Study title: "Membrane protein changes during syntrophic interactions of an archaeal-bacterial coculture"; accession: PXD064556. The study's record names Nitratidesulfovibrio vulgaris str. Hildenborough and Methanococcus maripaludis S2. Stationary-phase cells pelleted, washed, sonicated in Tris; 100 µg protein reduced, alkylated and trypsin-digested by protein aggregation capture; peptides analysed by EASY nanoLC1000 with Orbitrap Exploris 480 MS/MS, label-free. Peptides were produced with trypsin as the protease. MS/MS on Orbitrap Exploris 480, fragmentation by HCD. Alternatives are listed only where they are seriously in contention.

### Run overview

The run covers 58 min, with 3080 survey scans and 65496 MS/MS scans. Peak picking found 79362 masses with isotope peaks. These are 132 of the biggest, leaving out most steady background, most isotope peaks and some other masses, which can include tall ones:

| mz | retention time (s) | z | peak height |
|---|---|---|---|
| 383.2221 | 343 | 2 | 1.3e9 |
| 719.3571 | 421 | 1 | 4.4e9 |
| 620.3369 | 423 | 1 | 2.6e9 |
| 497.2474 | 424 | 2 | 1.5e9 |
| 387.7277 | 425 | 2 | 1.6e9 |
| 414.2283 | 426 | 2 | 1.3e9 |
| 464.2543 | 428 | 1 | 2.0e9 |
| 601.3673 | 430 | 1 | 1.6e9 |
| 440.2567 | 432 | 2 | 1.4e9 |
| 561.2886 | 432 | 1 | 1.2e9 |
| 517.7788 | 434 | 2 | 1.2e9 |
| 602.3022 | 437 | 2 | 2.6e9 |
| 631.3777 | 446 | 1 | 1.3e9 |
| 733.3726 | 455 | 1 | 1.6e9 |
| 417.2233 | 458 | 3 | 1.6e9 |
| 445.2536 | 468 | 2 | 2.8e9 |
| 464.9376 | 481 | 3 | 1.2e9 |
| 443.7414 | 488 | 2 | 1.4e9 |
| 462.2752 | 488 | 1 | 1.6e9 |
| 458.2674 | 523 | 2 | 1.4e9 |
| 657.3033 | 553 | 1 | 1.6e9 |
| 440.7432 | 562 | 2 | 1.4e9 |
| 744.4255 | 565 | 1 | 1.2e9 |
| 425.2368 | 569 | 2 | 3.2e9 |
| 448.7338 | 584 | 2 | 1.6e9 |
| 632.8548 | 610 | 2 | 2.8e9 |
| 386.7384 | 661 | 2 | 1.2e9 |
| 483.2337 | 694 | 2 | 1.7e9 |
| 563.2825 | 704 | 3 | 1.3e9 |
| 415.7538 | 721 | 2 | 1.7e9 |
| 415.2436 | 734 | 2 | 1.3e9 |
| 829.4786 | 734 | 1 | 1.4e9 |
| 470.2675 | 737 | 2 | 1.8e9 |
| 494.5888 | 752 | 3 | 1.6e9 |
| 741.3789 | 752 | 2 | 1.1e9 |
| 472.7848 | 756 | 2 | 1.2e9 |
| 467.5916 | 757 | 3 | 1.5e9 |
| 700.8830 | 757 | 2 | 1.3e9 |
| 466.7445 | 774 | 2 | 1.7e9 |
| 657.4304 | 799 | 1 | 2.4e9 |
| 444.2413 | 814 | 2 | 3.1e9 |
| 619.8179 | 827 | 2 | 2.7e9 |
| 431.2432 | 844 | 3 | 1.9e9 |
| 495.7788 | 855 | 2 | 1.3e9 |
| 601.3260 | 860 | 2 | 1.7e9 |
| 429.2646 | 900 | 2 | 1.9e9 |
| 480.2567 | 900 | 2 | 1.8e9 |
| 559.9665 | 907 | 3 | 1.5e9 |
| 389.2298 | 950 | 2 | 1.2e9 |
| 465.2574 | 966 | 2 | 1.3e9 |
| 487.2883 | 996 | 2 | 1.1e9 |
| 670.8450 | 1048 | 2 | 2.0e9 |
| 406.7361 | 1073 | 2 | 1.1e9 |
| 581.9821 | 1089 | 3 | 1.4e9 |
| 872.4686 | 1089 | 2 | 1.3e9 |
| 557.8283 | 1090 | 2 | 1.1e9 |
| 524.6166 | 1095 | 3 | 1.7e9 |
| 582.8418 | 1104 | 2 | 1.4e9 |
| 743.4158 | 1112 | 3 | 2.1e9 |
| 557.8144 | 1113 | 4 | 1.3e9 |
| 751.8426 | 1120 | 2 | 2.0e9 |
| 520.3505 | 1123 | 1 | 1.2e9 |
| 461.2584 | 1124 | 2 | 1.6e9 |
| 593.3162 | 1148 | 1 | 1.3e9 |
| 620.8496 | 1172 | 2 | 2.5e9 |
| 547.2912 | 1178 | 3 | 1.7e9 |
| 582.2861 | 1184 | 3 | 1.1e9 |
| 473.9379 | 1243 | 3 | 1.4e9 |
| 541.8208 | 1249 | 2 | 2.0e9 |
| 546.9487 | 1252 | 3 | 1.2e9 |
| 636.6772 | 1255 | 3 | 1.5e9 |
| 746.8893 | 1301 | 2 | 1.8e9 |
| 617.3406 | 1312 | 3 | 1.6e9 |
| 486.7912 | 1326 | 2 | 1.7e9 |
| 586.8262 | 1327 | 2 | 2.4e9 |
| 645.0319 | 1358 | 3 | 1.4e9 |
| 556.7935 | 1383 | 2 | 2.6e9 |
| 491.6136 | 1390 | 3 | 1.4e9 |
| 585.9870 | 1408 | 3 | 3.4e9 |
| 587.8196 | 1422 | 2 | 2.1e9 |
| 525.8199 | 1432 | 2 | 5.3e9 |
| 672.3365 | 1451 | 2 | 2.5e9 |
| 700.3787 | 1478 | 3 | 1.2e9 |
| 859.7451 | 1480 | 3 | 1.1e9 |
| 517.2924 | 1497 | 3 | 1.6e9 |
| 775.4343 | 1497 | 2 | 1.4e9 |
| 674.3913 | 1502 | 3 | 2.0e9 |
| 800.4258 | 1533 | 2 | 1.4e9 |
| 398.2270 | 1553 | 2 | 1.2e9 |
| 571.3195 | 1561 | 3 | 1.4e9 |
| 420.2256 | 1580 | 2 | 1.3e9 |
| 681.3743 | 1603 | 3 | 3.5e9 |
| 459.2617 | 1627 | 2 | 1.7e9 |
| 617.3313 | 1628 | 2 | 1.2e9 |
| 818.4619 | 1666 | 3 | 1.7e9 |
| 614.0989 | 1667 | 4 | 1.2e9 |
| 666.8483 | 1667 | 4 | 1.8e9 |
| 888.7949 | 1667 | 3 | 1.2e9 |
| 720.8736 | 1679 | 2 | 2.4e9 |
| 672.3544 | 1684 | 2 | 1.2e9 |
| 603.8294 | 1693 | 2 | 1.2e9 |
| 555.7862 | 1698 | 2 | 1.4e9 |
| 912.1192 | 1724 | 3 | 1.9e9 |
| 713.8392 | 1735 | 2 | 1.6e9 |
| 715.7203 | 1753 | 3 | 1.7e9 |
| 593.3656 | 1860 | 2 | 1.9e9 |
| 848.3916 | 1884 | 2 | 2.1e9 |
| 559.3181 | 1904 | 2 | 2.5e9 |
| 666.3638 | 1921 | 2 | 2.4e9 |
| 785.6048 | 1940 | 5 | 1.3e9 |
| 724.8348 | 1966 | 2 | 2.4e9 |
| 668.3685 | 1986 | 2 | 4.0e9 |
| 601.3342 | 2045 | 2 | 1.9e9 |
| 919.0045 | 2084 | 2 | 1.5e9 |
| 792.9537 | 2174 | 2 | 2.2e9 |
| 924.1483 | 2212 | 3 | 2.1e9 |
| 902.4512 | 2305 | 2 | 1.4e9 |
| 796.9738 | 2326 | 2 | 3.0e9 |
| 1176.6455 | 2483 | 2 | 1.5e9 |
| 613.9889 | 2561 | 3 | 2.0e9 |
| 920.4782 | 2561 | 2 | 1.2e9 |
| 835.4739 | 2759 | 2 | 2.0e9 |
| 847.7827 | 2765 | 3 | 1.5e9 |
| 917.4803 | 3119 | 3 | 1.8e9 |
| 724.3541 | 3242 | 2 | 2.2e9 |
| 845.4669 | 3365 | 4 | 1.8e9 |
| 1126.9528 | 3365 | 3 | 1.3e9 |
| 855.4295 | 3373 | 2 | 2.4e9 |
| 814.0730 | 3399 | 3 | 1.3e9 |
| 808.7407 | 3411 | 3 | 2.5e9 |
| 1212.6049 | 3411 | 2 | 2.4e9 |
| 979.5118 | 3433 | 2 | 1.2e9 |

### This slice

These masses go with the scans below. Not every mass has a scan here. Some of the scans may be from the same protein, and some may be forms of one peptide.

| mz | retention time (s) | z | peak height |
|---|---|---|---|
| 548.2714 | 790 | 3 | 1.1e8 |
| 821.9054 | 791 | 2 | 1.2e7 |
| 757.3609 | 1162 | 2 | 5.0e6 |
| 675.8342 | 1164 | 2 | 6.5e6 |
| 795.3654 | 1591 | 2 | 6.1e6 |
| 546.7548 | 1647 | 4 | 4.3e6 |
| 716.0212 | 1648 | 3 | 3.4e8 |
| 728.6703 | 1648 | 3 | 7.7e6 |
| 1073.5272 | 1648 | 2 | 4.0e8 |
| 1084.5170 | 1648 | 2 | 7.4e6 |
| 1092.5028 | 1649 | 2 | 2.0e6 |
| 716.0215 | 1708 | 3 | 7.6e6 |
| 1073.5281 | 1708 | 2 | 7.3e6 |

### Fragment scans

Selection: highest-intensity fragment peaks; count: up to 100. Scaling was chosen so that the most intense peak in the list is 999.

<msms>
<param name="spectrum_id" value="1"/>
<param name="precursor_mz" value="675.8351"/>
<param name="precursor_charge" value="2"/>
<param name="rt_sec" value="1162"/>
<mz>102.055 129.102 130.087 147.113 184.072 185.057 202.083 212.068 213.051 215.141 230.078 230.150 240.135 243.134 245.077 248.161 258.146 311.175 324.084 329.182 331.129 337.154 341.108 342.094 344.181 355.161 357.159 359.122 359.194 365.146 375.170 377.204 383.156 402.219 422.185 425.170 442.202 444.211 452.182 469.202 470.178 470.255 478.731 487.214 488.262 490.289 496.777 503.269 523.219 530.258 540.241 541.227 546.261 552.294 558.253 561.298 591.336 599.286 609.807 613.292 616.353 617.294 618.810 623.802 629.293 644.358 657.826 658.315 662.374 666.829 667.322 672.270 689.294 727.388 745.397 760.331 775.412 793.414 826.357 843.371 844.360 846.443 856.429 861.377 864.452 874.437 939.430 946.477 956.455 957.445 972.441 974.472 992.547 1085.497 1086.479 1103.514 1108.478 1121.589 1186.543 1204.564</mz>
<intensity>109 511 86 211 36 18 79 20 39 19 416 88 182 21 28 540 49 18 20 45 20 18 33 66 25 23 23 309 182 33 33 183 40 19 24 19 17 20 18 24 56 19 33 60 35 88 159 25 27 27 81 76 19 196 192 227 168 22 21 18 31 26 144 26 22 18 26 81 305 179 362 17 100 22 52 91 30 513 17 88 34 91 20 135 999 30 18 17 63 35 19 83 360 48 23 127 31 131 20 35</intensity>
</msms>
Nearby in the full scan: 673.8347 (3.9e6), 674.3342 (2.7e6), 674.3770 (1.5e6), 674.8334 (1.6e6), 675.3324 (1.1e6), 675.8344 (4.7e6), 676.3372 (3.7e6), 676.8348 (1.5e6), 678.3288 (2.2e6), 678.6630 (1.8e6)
Ion assignments: immonium E 102.055, y1-H2O 129.102, y1-NH3 130.087, y1 147.113, a2 202.083, b2-H2O 212.068, b2-NH3 213.051, int(TI) 215.141, b2 230.078, y2-H2O 230.150, int(EK-H2O) 240.135, int(IE) 243.134, int(DE) 245.077, y2 248.161, int(EK) 258.146, int(EKA) 329.182, a3 331.129, b3-H2O 341.108, b3-NH3 342.094, int(TIE) 344.181, b3 359.122, y3-H2O 359.194, int(AMAT) 375.170, y3 377.204, int(KAMA) 402.219, b8-H2O++ 422.185, int(DEKA) 444.211, b4-H2O 469.202, b9-H2O++ 478.731, b4 487.214, y9-NH3++ 488.262, y4 490.289, y9++ 496.777, a5 530.258, b5-H2O 540.241, b5-NH3 541.227, y10-H2O++ 552.294, b5 558.253, y10++ 561.298, y5 591.336, y11-H2O++ 609.807, y11++ 618.810, y6-H2O 644.358, y6 662.374, precursor-H2O++ 666.829, precursor-NH3++ 667.322, b6-NH3 672.270, b6 689.294, b7 760.331, y7 793.414, b8-H2O 843.371, b8-NH3 844.360, y8-H2O 846.443, b8 861.377, y8 864.452, b9-H2O 956.455, b9-NH3 957.445, b9 974.472, y9 992.547, b10-H2O 1085.497, b10-NH3 1086.479, b10 1103.514, y10 1121.589, b11-H2O 1186.543, b11 1204.564
Match: NDEKAMATIETK
Assignment confidence: confident

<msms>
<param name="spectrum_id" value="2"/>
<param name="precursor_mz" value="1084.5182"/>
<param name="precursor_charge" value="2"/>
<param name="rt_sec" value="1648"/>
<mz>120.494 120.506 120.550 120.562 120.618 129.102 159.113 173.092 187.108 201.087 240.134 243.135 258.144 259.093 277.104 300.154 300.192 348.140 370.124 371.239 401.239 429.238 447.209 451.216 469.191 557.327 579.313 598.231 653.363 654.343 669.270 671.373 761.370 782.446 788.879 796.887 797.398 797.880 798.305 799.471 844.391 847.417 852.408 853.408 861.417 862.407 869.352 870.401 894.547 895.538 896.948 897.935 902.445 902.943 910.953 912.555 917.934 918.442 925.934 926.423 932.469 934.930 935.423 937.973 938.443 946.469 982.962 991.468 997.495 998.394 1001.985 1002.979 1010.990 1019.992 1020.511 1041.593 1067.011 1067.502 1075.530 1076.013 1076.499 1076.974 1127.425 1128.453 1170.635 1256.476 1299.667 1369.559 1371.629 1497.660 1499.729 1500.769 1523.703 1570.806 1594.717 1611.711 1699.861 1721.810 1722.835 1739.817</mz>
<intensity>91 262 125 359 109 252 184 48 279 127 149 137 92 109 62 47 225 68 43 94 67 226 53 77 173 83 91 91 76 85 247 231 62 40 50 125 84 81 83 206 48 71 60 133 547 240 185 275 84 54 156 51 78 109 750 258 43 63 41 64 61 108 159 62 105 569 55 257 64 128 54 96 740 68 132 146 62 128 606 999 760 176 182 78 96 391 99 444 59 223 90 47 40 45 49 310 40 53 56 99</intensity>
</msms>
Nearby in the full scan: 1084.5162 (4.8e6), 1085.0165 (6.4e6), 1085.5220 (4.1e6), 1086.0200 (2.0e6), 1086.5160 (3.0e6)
Ion assignments: a2 159.113, int(EA-CO) 173.092, b2 187.108, int(EA) 201.087, int(EK-H2O) 240.134, int(LE) 243.135, int(EK) 258.144, y2-H2O 259.093, y2 277.104, int(VAE) 300.154, b3 300.192, y3 348.140, int(KNK) 371.239, a4 401.239, b4 429.238, y4 447.209, b5 557.327, y5 598.231, b6-H2O 653.363, b6-NH3 654.343, y6 669.270, b6 671.373, b7-NH3 782.446, y7 798.305, b7 799.471, b15-H2O++ 852.408, b15++ 861.417, y8 869.352, y15++ 870.401, b8-H2O 894.547, b8-NH3 895.538, b16-NH3++ 902.445, b16-NH3++ 13C 902.943, b16++ 910.953, b8 912.555, y16-H2O++ 925.934, y16-NH3++ 926.423, y16++ 934.930, b17++ 946.469, y17-NH3++ 982.962, y17++ 991.468, y9 998.394, b18-H2O++ 1001.985, b18++ 1010.990, b9 1041.593, precursor-NH3++ 1076.013, y10 1127.425, b10 1170.635, y11 1256.476, b11 1299.667, y12 1369.559, y13 1497.660, b14 1570.806, y14 1611.711, b15 1721.810, y15 1739.817
Match: SVLEKNKIEEEAEAEVAEE plus a sodium ion in place of a proton (+21.982 Da), site not determined
Assignment confidence: probable

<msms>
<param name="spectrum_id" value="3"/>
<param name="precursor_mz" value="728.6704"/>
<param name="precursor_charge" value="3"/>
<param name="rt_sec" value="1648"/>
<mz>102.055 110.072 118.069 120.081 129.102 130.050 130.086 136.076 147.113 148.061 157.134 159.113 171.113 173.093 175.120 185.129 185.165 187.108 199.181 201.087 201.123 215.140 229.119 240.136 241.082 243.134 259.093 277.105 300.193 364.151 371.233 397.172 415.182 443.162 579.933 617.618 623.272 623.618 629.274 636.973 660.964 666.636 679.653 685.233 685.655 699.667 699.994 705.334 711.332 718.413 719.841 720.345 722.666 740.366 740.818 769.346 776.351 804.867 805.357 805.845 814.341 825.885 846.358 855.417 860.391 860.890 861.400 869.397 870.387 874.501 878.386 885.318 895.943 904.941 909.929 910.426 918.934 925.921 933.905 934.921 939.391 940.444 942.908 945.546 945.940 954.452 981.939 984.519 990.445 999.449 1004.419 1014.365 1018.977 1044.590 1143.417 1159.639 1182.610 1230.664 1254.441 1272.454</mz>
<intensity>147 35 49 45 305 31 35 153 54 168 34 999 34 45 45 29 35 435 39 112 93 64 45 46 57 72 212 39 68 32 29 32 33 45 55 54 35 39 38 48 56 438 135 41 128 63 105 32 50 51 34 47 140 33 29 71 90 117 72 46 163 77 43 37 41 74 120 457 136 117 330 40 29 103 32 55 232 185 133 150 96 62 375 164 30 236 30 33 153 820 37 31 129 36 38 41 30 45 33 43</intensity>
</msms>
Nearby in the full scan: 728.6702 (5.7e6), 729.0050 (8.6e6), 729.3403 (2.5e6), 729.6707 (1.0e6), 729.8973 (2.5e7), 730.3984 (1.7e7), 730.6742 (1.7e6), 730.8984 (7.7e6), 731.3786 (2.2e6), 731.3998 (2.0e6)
Against scan 2, this peptide measures about 15.97 Da heavier. Shared peaks include that scan's b2, b3 and y2. Shifted by that mass, divided by the ion's charge: scan 2's b15++ to 869.397, b16++ to 918.934, b17++ to 954.452, b18++ to 1018.977, y8 to 885.318.
Ion assignments: immonium E 102.055, y1-H2O 130.050, y1 148.061, a2 159.113, int(VA) 171.113, int(EA-CO) 173.093, b2 187.108, int(EA) 201.087, int(EV-CO) 201.123, int(LE-CO) 215.140, int(EV) 229.119, int(LE) 243.134, y2-H2O 259.093, y2 277.105, b3 300.193, int(LEK) 371.233, y6-H2O 629.274, y17+++ 666.636, precursor-H2O+++ 722.666, b14++ 804.867, y14++ 814.341, b15-H2O++ 860.391, b15-NH3++ 860.890, b15++ 869.397, y15++ 878.386, y8 885.318, b16-H2O++ 909.929, b16-NH3++ 910.426, b16++ 918.934, y16-H2O++ 933.905, y16++ 942.908, b17-NH3++ 945.940, b17++ 954.452, y17-H2O++ 990.445, y17++ 999.449, y9 1014.365, b18++ 1018.977, y10 1143.417, y11-H2O 1254.441, y11 1272.454
Match: SVLEKNKIEEEAEAEVAEE, carrying a calcium ion in place of two protons (+37.947 Da) at an undetermined site
Assignment confidence: probable

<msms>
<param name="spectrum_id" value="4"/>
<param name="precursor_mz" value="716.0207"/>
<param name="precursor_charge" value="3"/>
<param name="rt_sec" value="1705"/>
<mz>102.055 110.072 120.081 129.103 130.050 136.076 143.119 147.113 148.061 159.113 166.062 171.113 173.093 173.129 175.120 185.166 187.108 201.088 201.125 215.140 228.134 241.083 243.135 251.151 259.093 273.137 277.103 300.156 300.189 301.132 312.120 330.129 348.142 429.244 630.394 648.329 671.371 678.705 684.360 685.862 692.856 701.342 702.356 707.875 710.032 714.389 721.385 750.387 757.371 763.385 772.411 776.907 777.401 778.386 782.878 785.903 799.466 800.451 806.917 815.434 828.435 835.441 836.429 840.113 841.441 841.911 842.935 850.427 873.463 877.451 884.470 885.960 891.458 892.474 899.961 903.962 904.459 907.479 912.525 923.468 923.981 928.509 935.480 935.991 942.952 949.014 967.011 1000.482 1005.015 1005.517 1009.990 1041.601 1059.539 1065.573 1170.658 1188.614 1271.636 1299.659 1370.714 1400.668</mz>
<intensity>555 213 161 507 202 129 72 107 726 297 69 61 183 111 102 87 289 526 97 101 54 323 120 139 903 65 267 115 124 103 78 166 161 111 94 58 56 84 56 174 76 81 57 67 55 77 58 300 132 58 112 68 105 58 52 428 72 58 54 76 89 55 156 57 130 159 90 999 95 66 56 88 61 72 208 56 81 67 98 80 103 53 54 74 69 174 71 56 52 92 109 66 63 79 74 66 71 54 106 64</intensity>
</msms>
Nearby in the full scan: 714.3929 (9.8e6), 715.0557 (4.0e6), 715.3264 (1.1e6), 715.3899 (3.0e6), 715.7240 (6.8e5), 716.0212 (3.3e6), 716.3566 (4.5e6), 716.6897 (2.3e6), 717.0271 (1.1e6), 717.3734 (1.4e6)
Against scan 2, this peptide measures about 21.98 Da lighter. Recurring here: scan 2's b3, b6, b7, b9, b10, b11, y2 and y3. Shifted by that mass, divided by the ion's charge: that scan's b15++ to 850.427, b16++ to 899.961, b17++ to 935.480.
Ion assignments: immonium E 102.055, y1-H2O 130.050, int(VA-CO) 143.119, y1 148.061, a2 159.113, int(VA) 171.113, int(EA-CO) 173.093, b2 187.108, int(EA) 201.088, int(LE-CO) 215.140, int(LE) 243.135, y2-H2O 259.093, y2 277.103, int(AEV) 300.156, b3 300.189, y3-H2O 330.129, y3 348.142, b6 671.371, b12++ 685.862, b13++ 750.387, b14-H2O++ 776.907, b14-NH3++ 777.401, b14++ 785.903, b7 799.466, b15-NH3++ 841.911, b15++ 850.427, b16-NH3++ 891.458, b16++ 899.961, b17++ 935.480, b9 1041.601, b10 1170.658, b11 1299.659, b12 1370.714
Match: SVLEKNKIEEEAEAEVAEE
Assignment confidence: confident

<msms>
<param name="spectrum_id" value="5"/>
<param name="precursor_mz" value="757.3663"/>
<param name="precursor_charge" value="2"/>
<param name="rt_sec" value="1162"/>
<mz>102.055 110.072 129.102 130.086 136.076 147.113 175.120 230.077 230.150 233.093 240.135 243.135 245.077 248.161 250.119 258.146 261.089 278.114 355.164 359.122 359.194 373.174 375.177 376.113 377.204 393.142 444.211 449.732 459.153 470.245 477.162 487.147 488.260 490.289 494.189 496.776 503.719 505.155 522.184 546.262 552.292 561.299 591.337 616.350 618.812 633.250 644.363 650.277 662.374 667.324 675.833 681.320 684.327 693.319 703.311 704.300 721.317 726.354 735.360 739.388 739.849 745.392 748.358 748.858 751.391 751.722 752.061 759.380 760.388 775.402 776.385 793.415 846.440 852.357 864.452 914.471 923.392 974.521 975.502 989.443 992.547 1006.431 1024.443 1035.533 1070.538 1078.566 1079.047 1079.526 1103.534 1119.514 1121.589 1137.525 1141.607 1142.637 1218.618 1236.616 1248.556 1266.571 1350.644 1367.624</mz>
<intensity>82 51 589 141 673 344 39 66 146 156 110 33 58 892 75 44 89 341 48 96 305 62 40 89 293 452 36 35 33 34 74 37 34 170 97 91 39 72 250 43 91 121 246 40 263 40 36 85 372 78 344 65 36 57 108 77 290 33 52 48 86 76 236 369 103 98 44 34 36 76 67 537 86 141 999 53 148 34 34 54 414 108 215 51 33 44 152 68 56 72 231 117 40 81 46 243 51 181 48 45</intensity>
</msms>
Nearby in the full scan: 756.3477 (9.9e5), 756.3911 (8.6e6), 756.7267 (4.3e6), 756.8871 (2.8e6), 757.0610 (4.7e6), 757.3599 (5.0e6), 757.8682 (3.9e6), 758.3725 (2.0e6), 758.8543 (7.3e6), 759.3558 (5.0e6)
Relative to scan 1, the neutral mass is about 163.06 Da heavier. The two peak together, so the shorter may have broken off the longer in the ion source. The peaks in common include scan 1's y6, y7, y8, y9, y9++, y10, y10++ and y11++. Moved by the same mass: that scan's b2 to 393.142 (b3 here), b3 to 522.184 (b4 here), b4 to 650.277 (b5 here), b5 to 721.317 (b6 here), b6 to 852.357 (b7 here).
Ion assignments: immonium E 102.055, y1-H2O 129.102, y1-NH3 130.086, immonium Y 136.076, y1 147.113, int(ND) 230.077, y2-H2O 230.150, int(EK-H2O) 240.135, int(IE) 243.135, int(DE) 245.077, y2 248.161, a2 250.119, int(EK) 258.146, b2-NH3 261.089, b2 278.114, int(DEK-H2O) 355.164, int(NDE) 359.122, y3-H2O 359.194, int(DEK) 373.174, b3-NH3 376.113, y3 377.204, b3 393.142, int(DEKA) 444.211, y9-NH3++ 488.260, y4 490.289, a4 494.189, y9++ 496.776, b9-H2O++ 503.719, b4-NH3 505.155, b4 522.184, y10-H2O++ 552.292, y10++ 561.299, y5 591.337, y11++ 618.812, b5-NH3 633.250, y6-H2O 644.363, b5 650.277, y6 662.374, y12-NH3++ 667.324, y12++ 675.833, a6 693.319, b6-H2O 703.311, b6 721.317, precursor-H2O++ 748.358, precursor-NH3++ 748.858, y7-H2O 775.402, y7-NH3 776.385, y7 793.415, y8-H2O 846.440, b7 852.357, y8 864.452, b8 923.392, y9 992.547, b9-H2O 1006.431, b9 1024.443, b10-H2O 1119.514, y10 1121.589, b10 1137.525, y11 1236.616, b11-H2O 1248.556, b11 1266.571, b12 1367.624
Match: YNDEKAMATIETK
Assignment confidence: confident

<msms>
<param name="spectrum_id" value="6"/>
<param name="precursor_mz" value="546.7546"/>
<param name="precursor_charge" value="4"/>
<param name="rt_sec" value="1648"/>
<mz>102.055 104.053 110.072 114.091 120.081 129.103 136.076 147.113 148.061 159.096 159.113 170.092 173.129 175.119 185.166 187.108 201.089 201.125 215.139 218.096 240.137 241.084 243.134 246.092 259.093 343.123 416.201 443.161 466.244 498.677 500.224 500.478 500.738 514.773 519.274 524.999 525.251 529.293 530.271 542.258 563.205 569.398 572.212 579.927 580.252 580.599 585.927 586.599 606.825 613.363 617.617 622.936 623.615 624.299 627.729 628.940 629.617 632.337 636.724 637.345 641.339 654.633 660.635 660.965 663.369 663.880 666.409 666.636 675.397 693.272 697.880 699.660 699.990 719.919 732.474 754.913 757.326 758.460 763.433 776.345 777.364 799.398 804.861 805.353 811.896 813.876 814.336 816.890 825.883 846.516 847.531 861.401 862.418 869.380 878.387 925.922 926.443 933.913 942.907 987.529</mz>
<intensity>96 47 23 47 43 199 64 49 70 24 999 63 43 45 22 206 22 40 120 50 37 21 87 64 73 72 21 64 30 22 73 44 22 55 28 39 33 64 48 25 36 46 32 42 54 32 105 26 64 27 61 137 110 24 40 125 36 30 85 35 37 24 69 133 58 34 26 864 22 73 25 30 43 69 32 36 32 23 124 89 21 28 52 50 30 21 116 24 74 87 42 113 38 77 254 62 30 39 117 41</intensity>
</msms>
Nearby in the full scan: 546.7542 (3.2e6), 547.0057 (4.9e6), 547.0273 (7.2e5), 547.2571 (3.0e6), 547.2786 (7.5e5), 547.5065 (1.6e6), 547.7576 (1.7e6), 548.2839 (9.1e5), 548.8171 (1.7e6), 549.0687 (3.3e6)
Ion assignments: nothing assigned
Match: none found

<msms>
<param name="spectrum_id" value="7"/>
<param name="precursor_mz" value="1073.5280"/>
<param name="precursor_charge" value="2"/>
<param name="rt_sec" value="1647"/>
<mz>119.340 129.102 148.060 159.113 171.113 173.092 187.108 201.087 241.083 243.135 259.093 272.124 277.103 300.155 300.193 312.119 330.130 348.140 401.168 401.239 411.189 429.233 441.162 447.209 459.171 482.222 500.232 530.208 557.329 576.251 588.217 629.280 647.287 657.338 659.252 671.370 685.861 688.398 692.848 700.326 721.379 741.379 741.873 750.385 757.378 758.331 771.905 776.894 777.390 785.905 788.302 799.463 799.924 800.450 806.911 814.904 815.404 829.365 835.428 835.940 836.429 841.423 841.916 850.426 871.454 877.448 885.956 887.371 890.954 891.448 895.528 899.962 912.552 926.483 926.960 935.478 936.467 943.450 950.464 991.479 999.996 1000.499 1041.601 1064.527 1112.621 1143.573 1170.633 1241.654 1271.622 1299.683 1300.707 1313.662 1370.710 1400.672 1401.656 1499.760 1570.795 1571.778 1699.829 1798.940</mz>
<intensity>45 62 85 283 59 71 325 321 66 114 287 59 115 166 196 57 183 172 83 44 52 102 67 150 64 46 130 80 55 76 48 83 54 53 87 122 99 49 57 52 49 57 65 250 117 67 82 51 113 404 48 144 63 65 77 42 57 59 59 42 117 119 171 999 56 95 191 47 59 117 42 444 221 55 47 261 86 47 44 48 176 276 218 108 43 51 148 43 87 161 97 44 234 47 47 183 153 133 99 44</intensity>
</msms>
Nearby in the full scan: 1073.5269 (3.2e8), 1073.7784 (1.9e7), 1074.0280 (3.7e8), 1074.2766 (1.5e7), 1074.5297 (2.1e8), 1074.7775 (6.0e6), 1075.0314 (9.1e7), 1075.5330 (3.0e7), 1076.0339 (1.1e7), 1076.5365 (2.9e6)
The same neutral mass as scan 4, in a different charge state. Shared peaks include scan 4's b13++, b14++, b15++, b16++, b17++, y1, y2 and y3.
Ion assignments: y1 148.060, a2 159.113, int(VA) 171.113, int(EA-CO) 173.092, b2 187.108, int(EA) 201.087, int(LE) 243.135, y2-H2O 259.093, int(AEA) 272.124, y2 277.103, int(AEV) 300.155, b3 300.193, y3-H2O 330.130, y3 348.140, int(EAEA) 401.168, a4 401.239, b4 429.233, y4 447.209, int(EEEA) 459.171, b5 557.329, y5 576.251, y6-H2O 629.280, y6 647.287, b6 671.370, b12++ 685.861, b13-H2O++ 741.379, b13-NH3++ 741.873, b13++ 750.385, y7-H2O 758.331, b14-H2O++ 776.894, b14-NH3++ 777.390, b14++ 785.905, b7 799.463, y8-H2O 829.365, b15-H2O++ 841.423, b15-NH3++ 841.916, b15++ 850.426, b16-H2O++ 890.954, b16-NH3++ 891.448, b8-NH3 895.528, b16++ 899.962, b8 912.552, b17-H2O++ 926.483, b17-NH3++ 926.960, b17++ 935.478, b18-NH3++ 991.479, b18++ 999.996, b18++ 13C 1000.499, b9 1041.601, precursor-H2O++ 1064.527, b10 1170.633, b11 1299.683, b12 1370.710, b13 1499.760, b14 1570.795, b15 1699.829
Match: SVLEKNKIEEEAEAEVAEE
Assignment confidence: confident

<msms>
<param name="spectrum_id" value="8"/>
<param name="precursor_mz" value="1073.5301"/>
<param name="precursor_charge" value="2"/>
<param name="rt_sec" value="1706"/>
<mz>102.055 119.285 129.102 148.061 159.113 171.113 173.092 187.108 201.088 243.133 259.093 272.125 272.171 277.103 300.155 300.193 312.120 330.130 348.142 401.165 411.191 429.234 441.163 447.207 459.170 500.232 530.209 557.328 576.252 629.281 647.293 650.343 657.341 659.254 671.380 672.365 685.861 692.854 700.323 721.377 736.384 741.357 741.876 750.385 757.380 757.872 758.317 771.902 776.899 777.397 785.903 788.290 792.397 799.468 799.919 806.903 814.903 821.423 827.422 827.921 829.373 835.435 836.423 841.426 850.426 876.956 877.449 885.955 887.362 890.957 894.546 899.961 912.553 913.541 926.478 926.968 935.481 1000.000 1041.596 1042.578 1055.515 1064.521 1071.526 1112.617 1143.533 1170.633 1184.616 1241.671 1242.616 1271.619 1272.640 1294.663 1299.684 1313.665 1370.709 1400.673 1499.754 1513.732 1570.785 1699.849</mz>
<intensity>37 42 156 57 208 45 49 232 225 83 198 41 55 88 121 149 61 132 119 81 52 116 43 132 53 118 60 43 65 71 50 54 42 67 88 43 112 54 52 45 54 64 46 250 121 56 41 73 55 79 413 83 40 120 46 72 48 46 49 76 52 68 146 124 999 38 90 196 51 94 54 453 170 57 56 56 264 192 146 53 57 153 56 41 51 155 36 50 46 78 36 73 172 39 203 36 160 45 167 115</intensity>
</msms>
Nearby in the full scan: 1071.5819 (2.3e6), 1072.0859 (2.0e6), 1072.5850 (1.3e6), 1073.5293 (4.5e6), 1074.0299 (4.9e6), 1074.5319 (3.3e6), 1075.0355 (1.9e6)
The same precursor as scan 7. Recurring here: scan 7's b17++, b18++, y1, y2, y3, y4, y5 and y6.
Ion assignments: immonium E 102.055, y1 148.061, a2 159.113, int(VA) 171.113, int(EA-CO) 173.092, b2 187.108, int(EA) 201.088, int(LE) 243.133, y2-H2O 259.093, int(AEA) 272.125, y2 277.103, int(AEV) 300.155, b3 300.193, y3-H2O 330.130, y3 348.142, int(EAEA) 401.165, b4 429.234, y4 447.207, int(EEEA) 459.170, b5 557.328, y5 576.252, y6-H2O 629.281, y6 647.293, b11++ 650.343, b6 671.380, b12++ 685.861, b13-NH3++ 741.876, b13++ 750.385, y7-H2O 758.317, b14-H2O++ 776.899, b14-NH3++ 777.397, b14++ 785.903, b7 799.468, b15-H2O++ 841.426, b15++ 850.426, b16-H2O++ 890.957, b8-H2O 894.546, b16++ 899.961, b8 912.553, b17-H2O++ 926.478, b17-NH3++ 926.968, b17++ 935.481, b18++ 1000.000, b9 1041.596, precursor-H2O++ 1064.521, b10 1170.633, b11 1299.684, b12 1370.709, b13 1499.754, b14 1570.785, b15 1699.849
Match: SVLEKNKIEEEAEAEVAEE
Assignment confidence: confident

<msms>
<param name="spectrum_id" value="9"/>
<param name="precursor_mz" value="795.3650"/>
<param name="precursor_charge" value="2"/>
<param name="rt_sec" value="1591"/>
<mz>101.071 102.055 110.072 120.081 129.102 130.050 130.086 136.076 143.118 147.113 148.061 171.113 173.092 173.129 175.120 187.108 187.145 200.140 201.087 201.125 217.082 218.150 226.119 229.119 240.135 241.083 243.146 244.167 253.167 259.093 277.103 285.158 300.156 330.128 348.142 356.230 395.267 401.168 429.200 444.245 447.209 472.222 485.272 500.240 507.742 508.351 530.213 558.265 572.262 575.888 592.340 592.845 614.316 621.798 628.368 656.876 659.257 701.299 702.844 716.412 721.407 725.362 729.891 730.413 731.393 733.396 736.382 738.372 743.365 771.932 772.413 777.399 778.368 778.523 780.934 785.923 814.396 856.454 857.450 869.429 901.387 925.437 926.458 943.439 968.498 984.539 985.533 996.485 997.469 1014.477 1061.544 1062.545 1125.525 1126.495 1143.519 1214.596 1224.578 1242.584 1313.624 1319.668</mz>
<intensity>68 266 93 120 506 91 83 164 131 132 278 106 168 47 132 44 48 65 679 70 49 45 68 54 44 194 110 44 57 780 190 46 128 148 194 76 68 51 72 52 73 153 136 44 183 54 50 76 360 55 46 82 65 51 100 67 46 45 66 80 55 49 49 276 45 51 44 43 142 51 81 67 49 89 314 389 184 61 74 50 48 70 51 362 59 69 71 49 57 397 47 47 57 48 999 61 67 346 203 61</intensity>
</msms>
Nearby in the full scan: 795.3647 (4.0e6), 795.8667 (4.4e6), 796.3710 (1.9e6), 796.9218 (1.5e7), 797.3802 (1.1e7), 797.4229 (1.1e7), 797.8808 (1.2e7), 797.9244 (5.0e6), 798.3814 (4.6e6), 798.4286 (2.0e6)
Relative to scan 4, this peptide measures about 556.32 Da lighter. Shared peaks include scan 4's y1, y2 and y3. Moved by the same mass, divided by the ion's charge: that scan's b7 to 243.146 (b2 here), b9 to 485.272 (b4 here), b12 to 814.396 (b7 here), b13++ to 472.222 (b8++ here), b14++ to 507.742 (b9++ here).
Ion assignments: immonium E 102.055, y1-H2O 130.050, int(VA-CO) 143.118, y1 148.061, int(VA) 171.113, int(EA-CO) 173.092, int(EA) 201.087, int(EV-CO) 201.125, b2-NH3 226.119, int(EV) 229.119, b2 243.146, y2-H2O 259.093, y2 277.103, int(AEV) 300.156, y3-H2O 330.128, y3 348.142, b3 356.230, int(EAEA) 401.168, y4-H2O 429.200, y4 447.209, b8++ 472.222, b4 485.272, b9++ 507.742, b10++ 572.262, b5 614.316, b11++ 621.798, b6 743.365, b7 814.396, b8 943.439, b9 1014.477, b10-NH3 1126.495, b10 1143.519, a11 1214.596, b11-H2O 1224.578, b11 1242.584, b12 1313.624
Match: NKIEEEAEAEVAEE
Assignment confidence: confident

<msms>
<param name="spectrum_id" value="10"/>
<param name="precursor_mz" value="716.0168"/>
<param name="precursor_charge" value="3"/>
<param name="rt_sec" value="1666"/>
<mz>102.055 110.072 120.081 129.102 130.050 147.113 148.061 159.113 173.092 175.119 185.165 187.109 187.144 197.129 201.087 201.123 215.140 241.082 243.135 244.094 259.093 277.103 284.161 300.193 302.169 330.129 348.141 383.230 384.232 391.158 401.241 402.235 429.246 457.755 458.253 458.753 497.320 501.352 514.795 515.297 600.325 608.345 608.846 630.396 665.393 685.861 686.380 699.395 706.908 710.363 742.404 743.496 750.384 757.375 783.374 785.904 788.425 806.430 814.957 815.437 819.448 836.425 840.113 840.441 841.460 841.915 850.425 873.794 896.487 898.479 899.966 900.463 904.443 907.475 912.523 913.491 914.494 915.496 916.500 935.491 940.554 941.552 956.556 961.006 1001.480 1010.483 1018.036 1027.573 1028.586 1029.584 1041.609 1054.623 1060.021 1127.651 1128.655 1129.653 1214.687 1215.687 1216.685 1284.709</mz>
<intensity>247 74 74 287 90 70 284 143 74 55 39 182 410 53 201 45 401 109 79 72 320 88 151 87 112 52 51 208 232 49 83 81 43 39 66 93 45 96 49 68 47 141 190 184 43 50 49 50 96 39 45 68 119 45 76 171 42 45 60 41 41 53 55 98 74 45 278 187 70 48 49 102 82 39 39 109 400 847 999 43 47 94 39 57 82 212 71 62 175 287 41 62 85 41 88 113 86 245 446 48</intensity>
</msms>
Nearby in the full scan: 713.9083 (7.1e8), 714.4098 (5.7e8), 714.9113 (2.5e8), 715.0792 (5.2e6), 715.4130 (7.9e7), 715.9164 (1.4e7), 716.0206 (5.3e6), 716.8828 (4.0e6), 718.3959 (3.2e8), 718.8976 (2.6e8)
The same precursor as scan 4. Shared peaks include that scan's b13++, b14++, b15++, b16++, b17++, y1, y2 and y3.
Ion assignments: immonium E 102.055, y1-H2O 130.050, y1 148.061, a2 159.113, b2 187.109, y2-H2O 259.093, y2 277.103, b3 300.193, y3-H2O 330.129, y3 348.141, b12++ 685.861, b13++ 750.384, b14++ 785.904, b15-NH3++ 841.915, b15++ 850.425, b16++ 899.966, b16++ 13C 900.463, b17++ 935.491, b9 1041.609
Match: SVLEKNKIEEEAEAEVAEE
Assignment confidence: probable

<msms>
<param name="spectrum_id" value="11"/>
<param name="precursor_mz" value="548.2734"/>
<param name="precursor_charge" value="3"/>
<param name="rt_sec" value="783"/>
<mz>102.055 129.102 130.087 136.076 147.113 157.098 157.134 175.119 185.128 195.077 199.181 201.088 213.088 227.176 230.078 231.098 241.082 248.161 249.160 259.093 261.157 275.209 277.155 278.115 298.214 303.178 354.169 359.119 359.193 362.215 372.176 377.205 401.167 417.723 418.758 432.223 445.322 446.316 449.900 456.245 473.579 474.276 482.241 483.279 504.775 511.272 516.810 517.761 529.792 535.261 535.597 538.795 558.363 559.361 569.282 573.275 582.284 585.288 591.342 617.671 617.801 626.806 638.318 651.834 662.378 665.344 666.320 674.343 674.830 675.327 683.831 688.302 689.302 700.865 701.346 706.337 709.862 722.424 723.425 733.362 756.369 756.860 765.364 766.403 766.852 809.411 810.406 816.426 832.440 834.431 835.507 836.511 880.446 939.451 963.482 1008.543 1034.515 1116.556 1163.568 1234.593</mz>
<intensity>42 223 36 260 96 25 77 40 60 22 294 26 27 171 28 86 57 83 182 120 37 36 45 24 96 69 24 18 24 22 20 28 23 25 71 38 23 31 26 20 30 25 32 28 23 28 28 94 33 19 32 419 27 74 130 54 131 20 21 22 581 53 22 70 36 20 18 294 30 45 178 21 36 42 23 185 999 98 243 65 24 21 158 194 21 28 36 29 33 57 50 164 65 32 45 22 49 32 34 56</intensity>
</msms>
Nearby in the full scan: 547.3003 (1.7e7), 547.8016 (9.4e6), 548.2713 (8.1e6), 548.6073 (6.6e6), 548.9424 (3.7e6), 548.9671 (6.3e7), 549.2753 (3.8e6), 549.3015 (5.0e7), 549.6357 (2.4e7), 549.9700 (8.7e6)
Against scan 5, this peptide measures about 129.08 Da heavier. The peaks in common include that scan's y1, y2, y3, y5 and y6.
Ion assignments: immonium E 102.055, y1-H2O 129.102, y1-NH3 130.087, immonium Y 136.076, y1 147.113, y2 248.161, a2 249.160, b2 277.155, int(NDE) 359.119, y3-H2O 359.193, y3 377.205, y9++ 504.775, y5 591.342, y11-H2O++ 617.801, y11++ 626.806, y12-CH4SO++ 651.834, y6 662.378, y12-H2O++ 674.830, y12-NH3++ 675.327, y12++ 683.831, y13-CH4SO++ 733.362, y13-NH3++ 756.860, y13++ 765.364, y7 809.411, y8 880.446, y9 1008.543, y11-H2O 1234.593
Match: IYNDEKAM[Oxidation]ATIETK
Assignment confidence: confident
Further peaks fit a co-eluting peptide: LLAIAEAEKHHEQR (3+), giving y1 175.119, b2 227.176, b3 298.214, y2 303.178, y3 432.223, y4 569.282, y5 706.337, y6 834.431, y7 963.482, y8 1034.515

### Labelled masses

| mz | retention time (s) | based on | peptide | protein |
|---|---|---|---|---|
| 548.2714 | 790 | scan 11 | IYNDEKAM[Oxidation]ATIETK | rps24e |
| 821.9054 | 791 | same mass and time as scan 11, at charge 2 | IYNDEKAM[Oxidation]ATIETK | rps24e |
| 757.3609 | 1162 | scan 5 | YNDEKAMATIETK | rps24e |
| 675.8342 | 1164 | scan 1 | NDEKAMATIETK | rps24e |
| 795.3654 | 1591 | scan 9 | NKIEEEAEAEVAEE | rps24e |
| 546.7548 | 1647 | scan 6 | unassigned | - |
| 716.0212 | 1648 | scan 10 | SVLEKNKIEEEAEAEVAEE | rps24e |
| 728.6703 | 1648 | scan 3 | SVLEKNKIEEEAEAEVAEE + a calcium ion in place of two protons (+37.947 Da) (site open) | rps24e |
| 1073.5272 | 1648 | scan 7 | SVLEKNKIEEEAEAEVAEE | rps24e |
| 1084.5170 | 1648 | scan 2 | SVLEKNKIEEEAEAEVAEE, carrying a sodium ion in place of a proton (+21.982 Da) at an undetermined site | rps24e |
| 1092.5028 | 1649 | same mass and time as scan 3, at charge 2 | SVLEKNKIEEEAEAEVAEE and a calcium ion in place of two protons (+37.947 Da), position not fixed by the fragments | rps24e |
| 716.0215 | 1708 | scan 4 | SVLEKNKIEEEAEAEVAEE | rps24e |
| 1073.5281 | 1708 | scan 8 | SVLEKNKIEEEAEAEVAEE | rps24e |

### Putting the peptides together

- Scans 1, 2, 3, 4, 5, 7, 8, 9, 10 and 11: 5 peptides of Small ribosomal subunit protein eS24 (rps24e, P61193). These scans cover residues 70-102 of its 102 residues.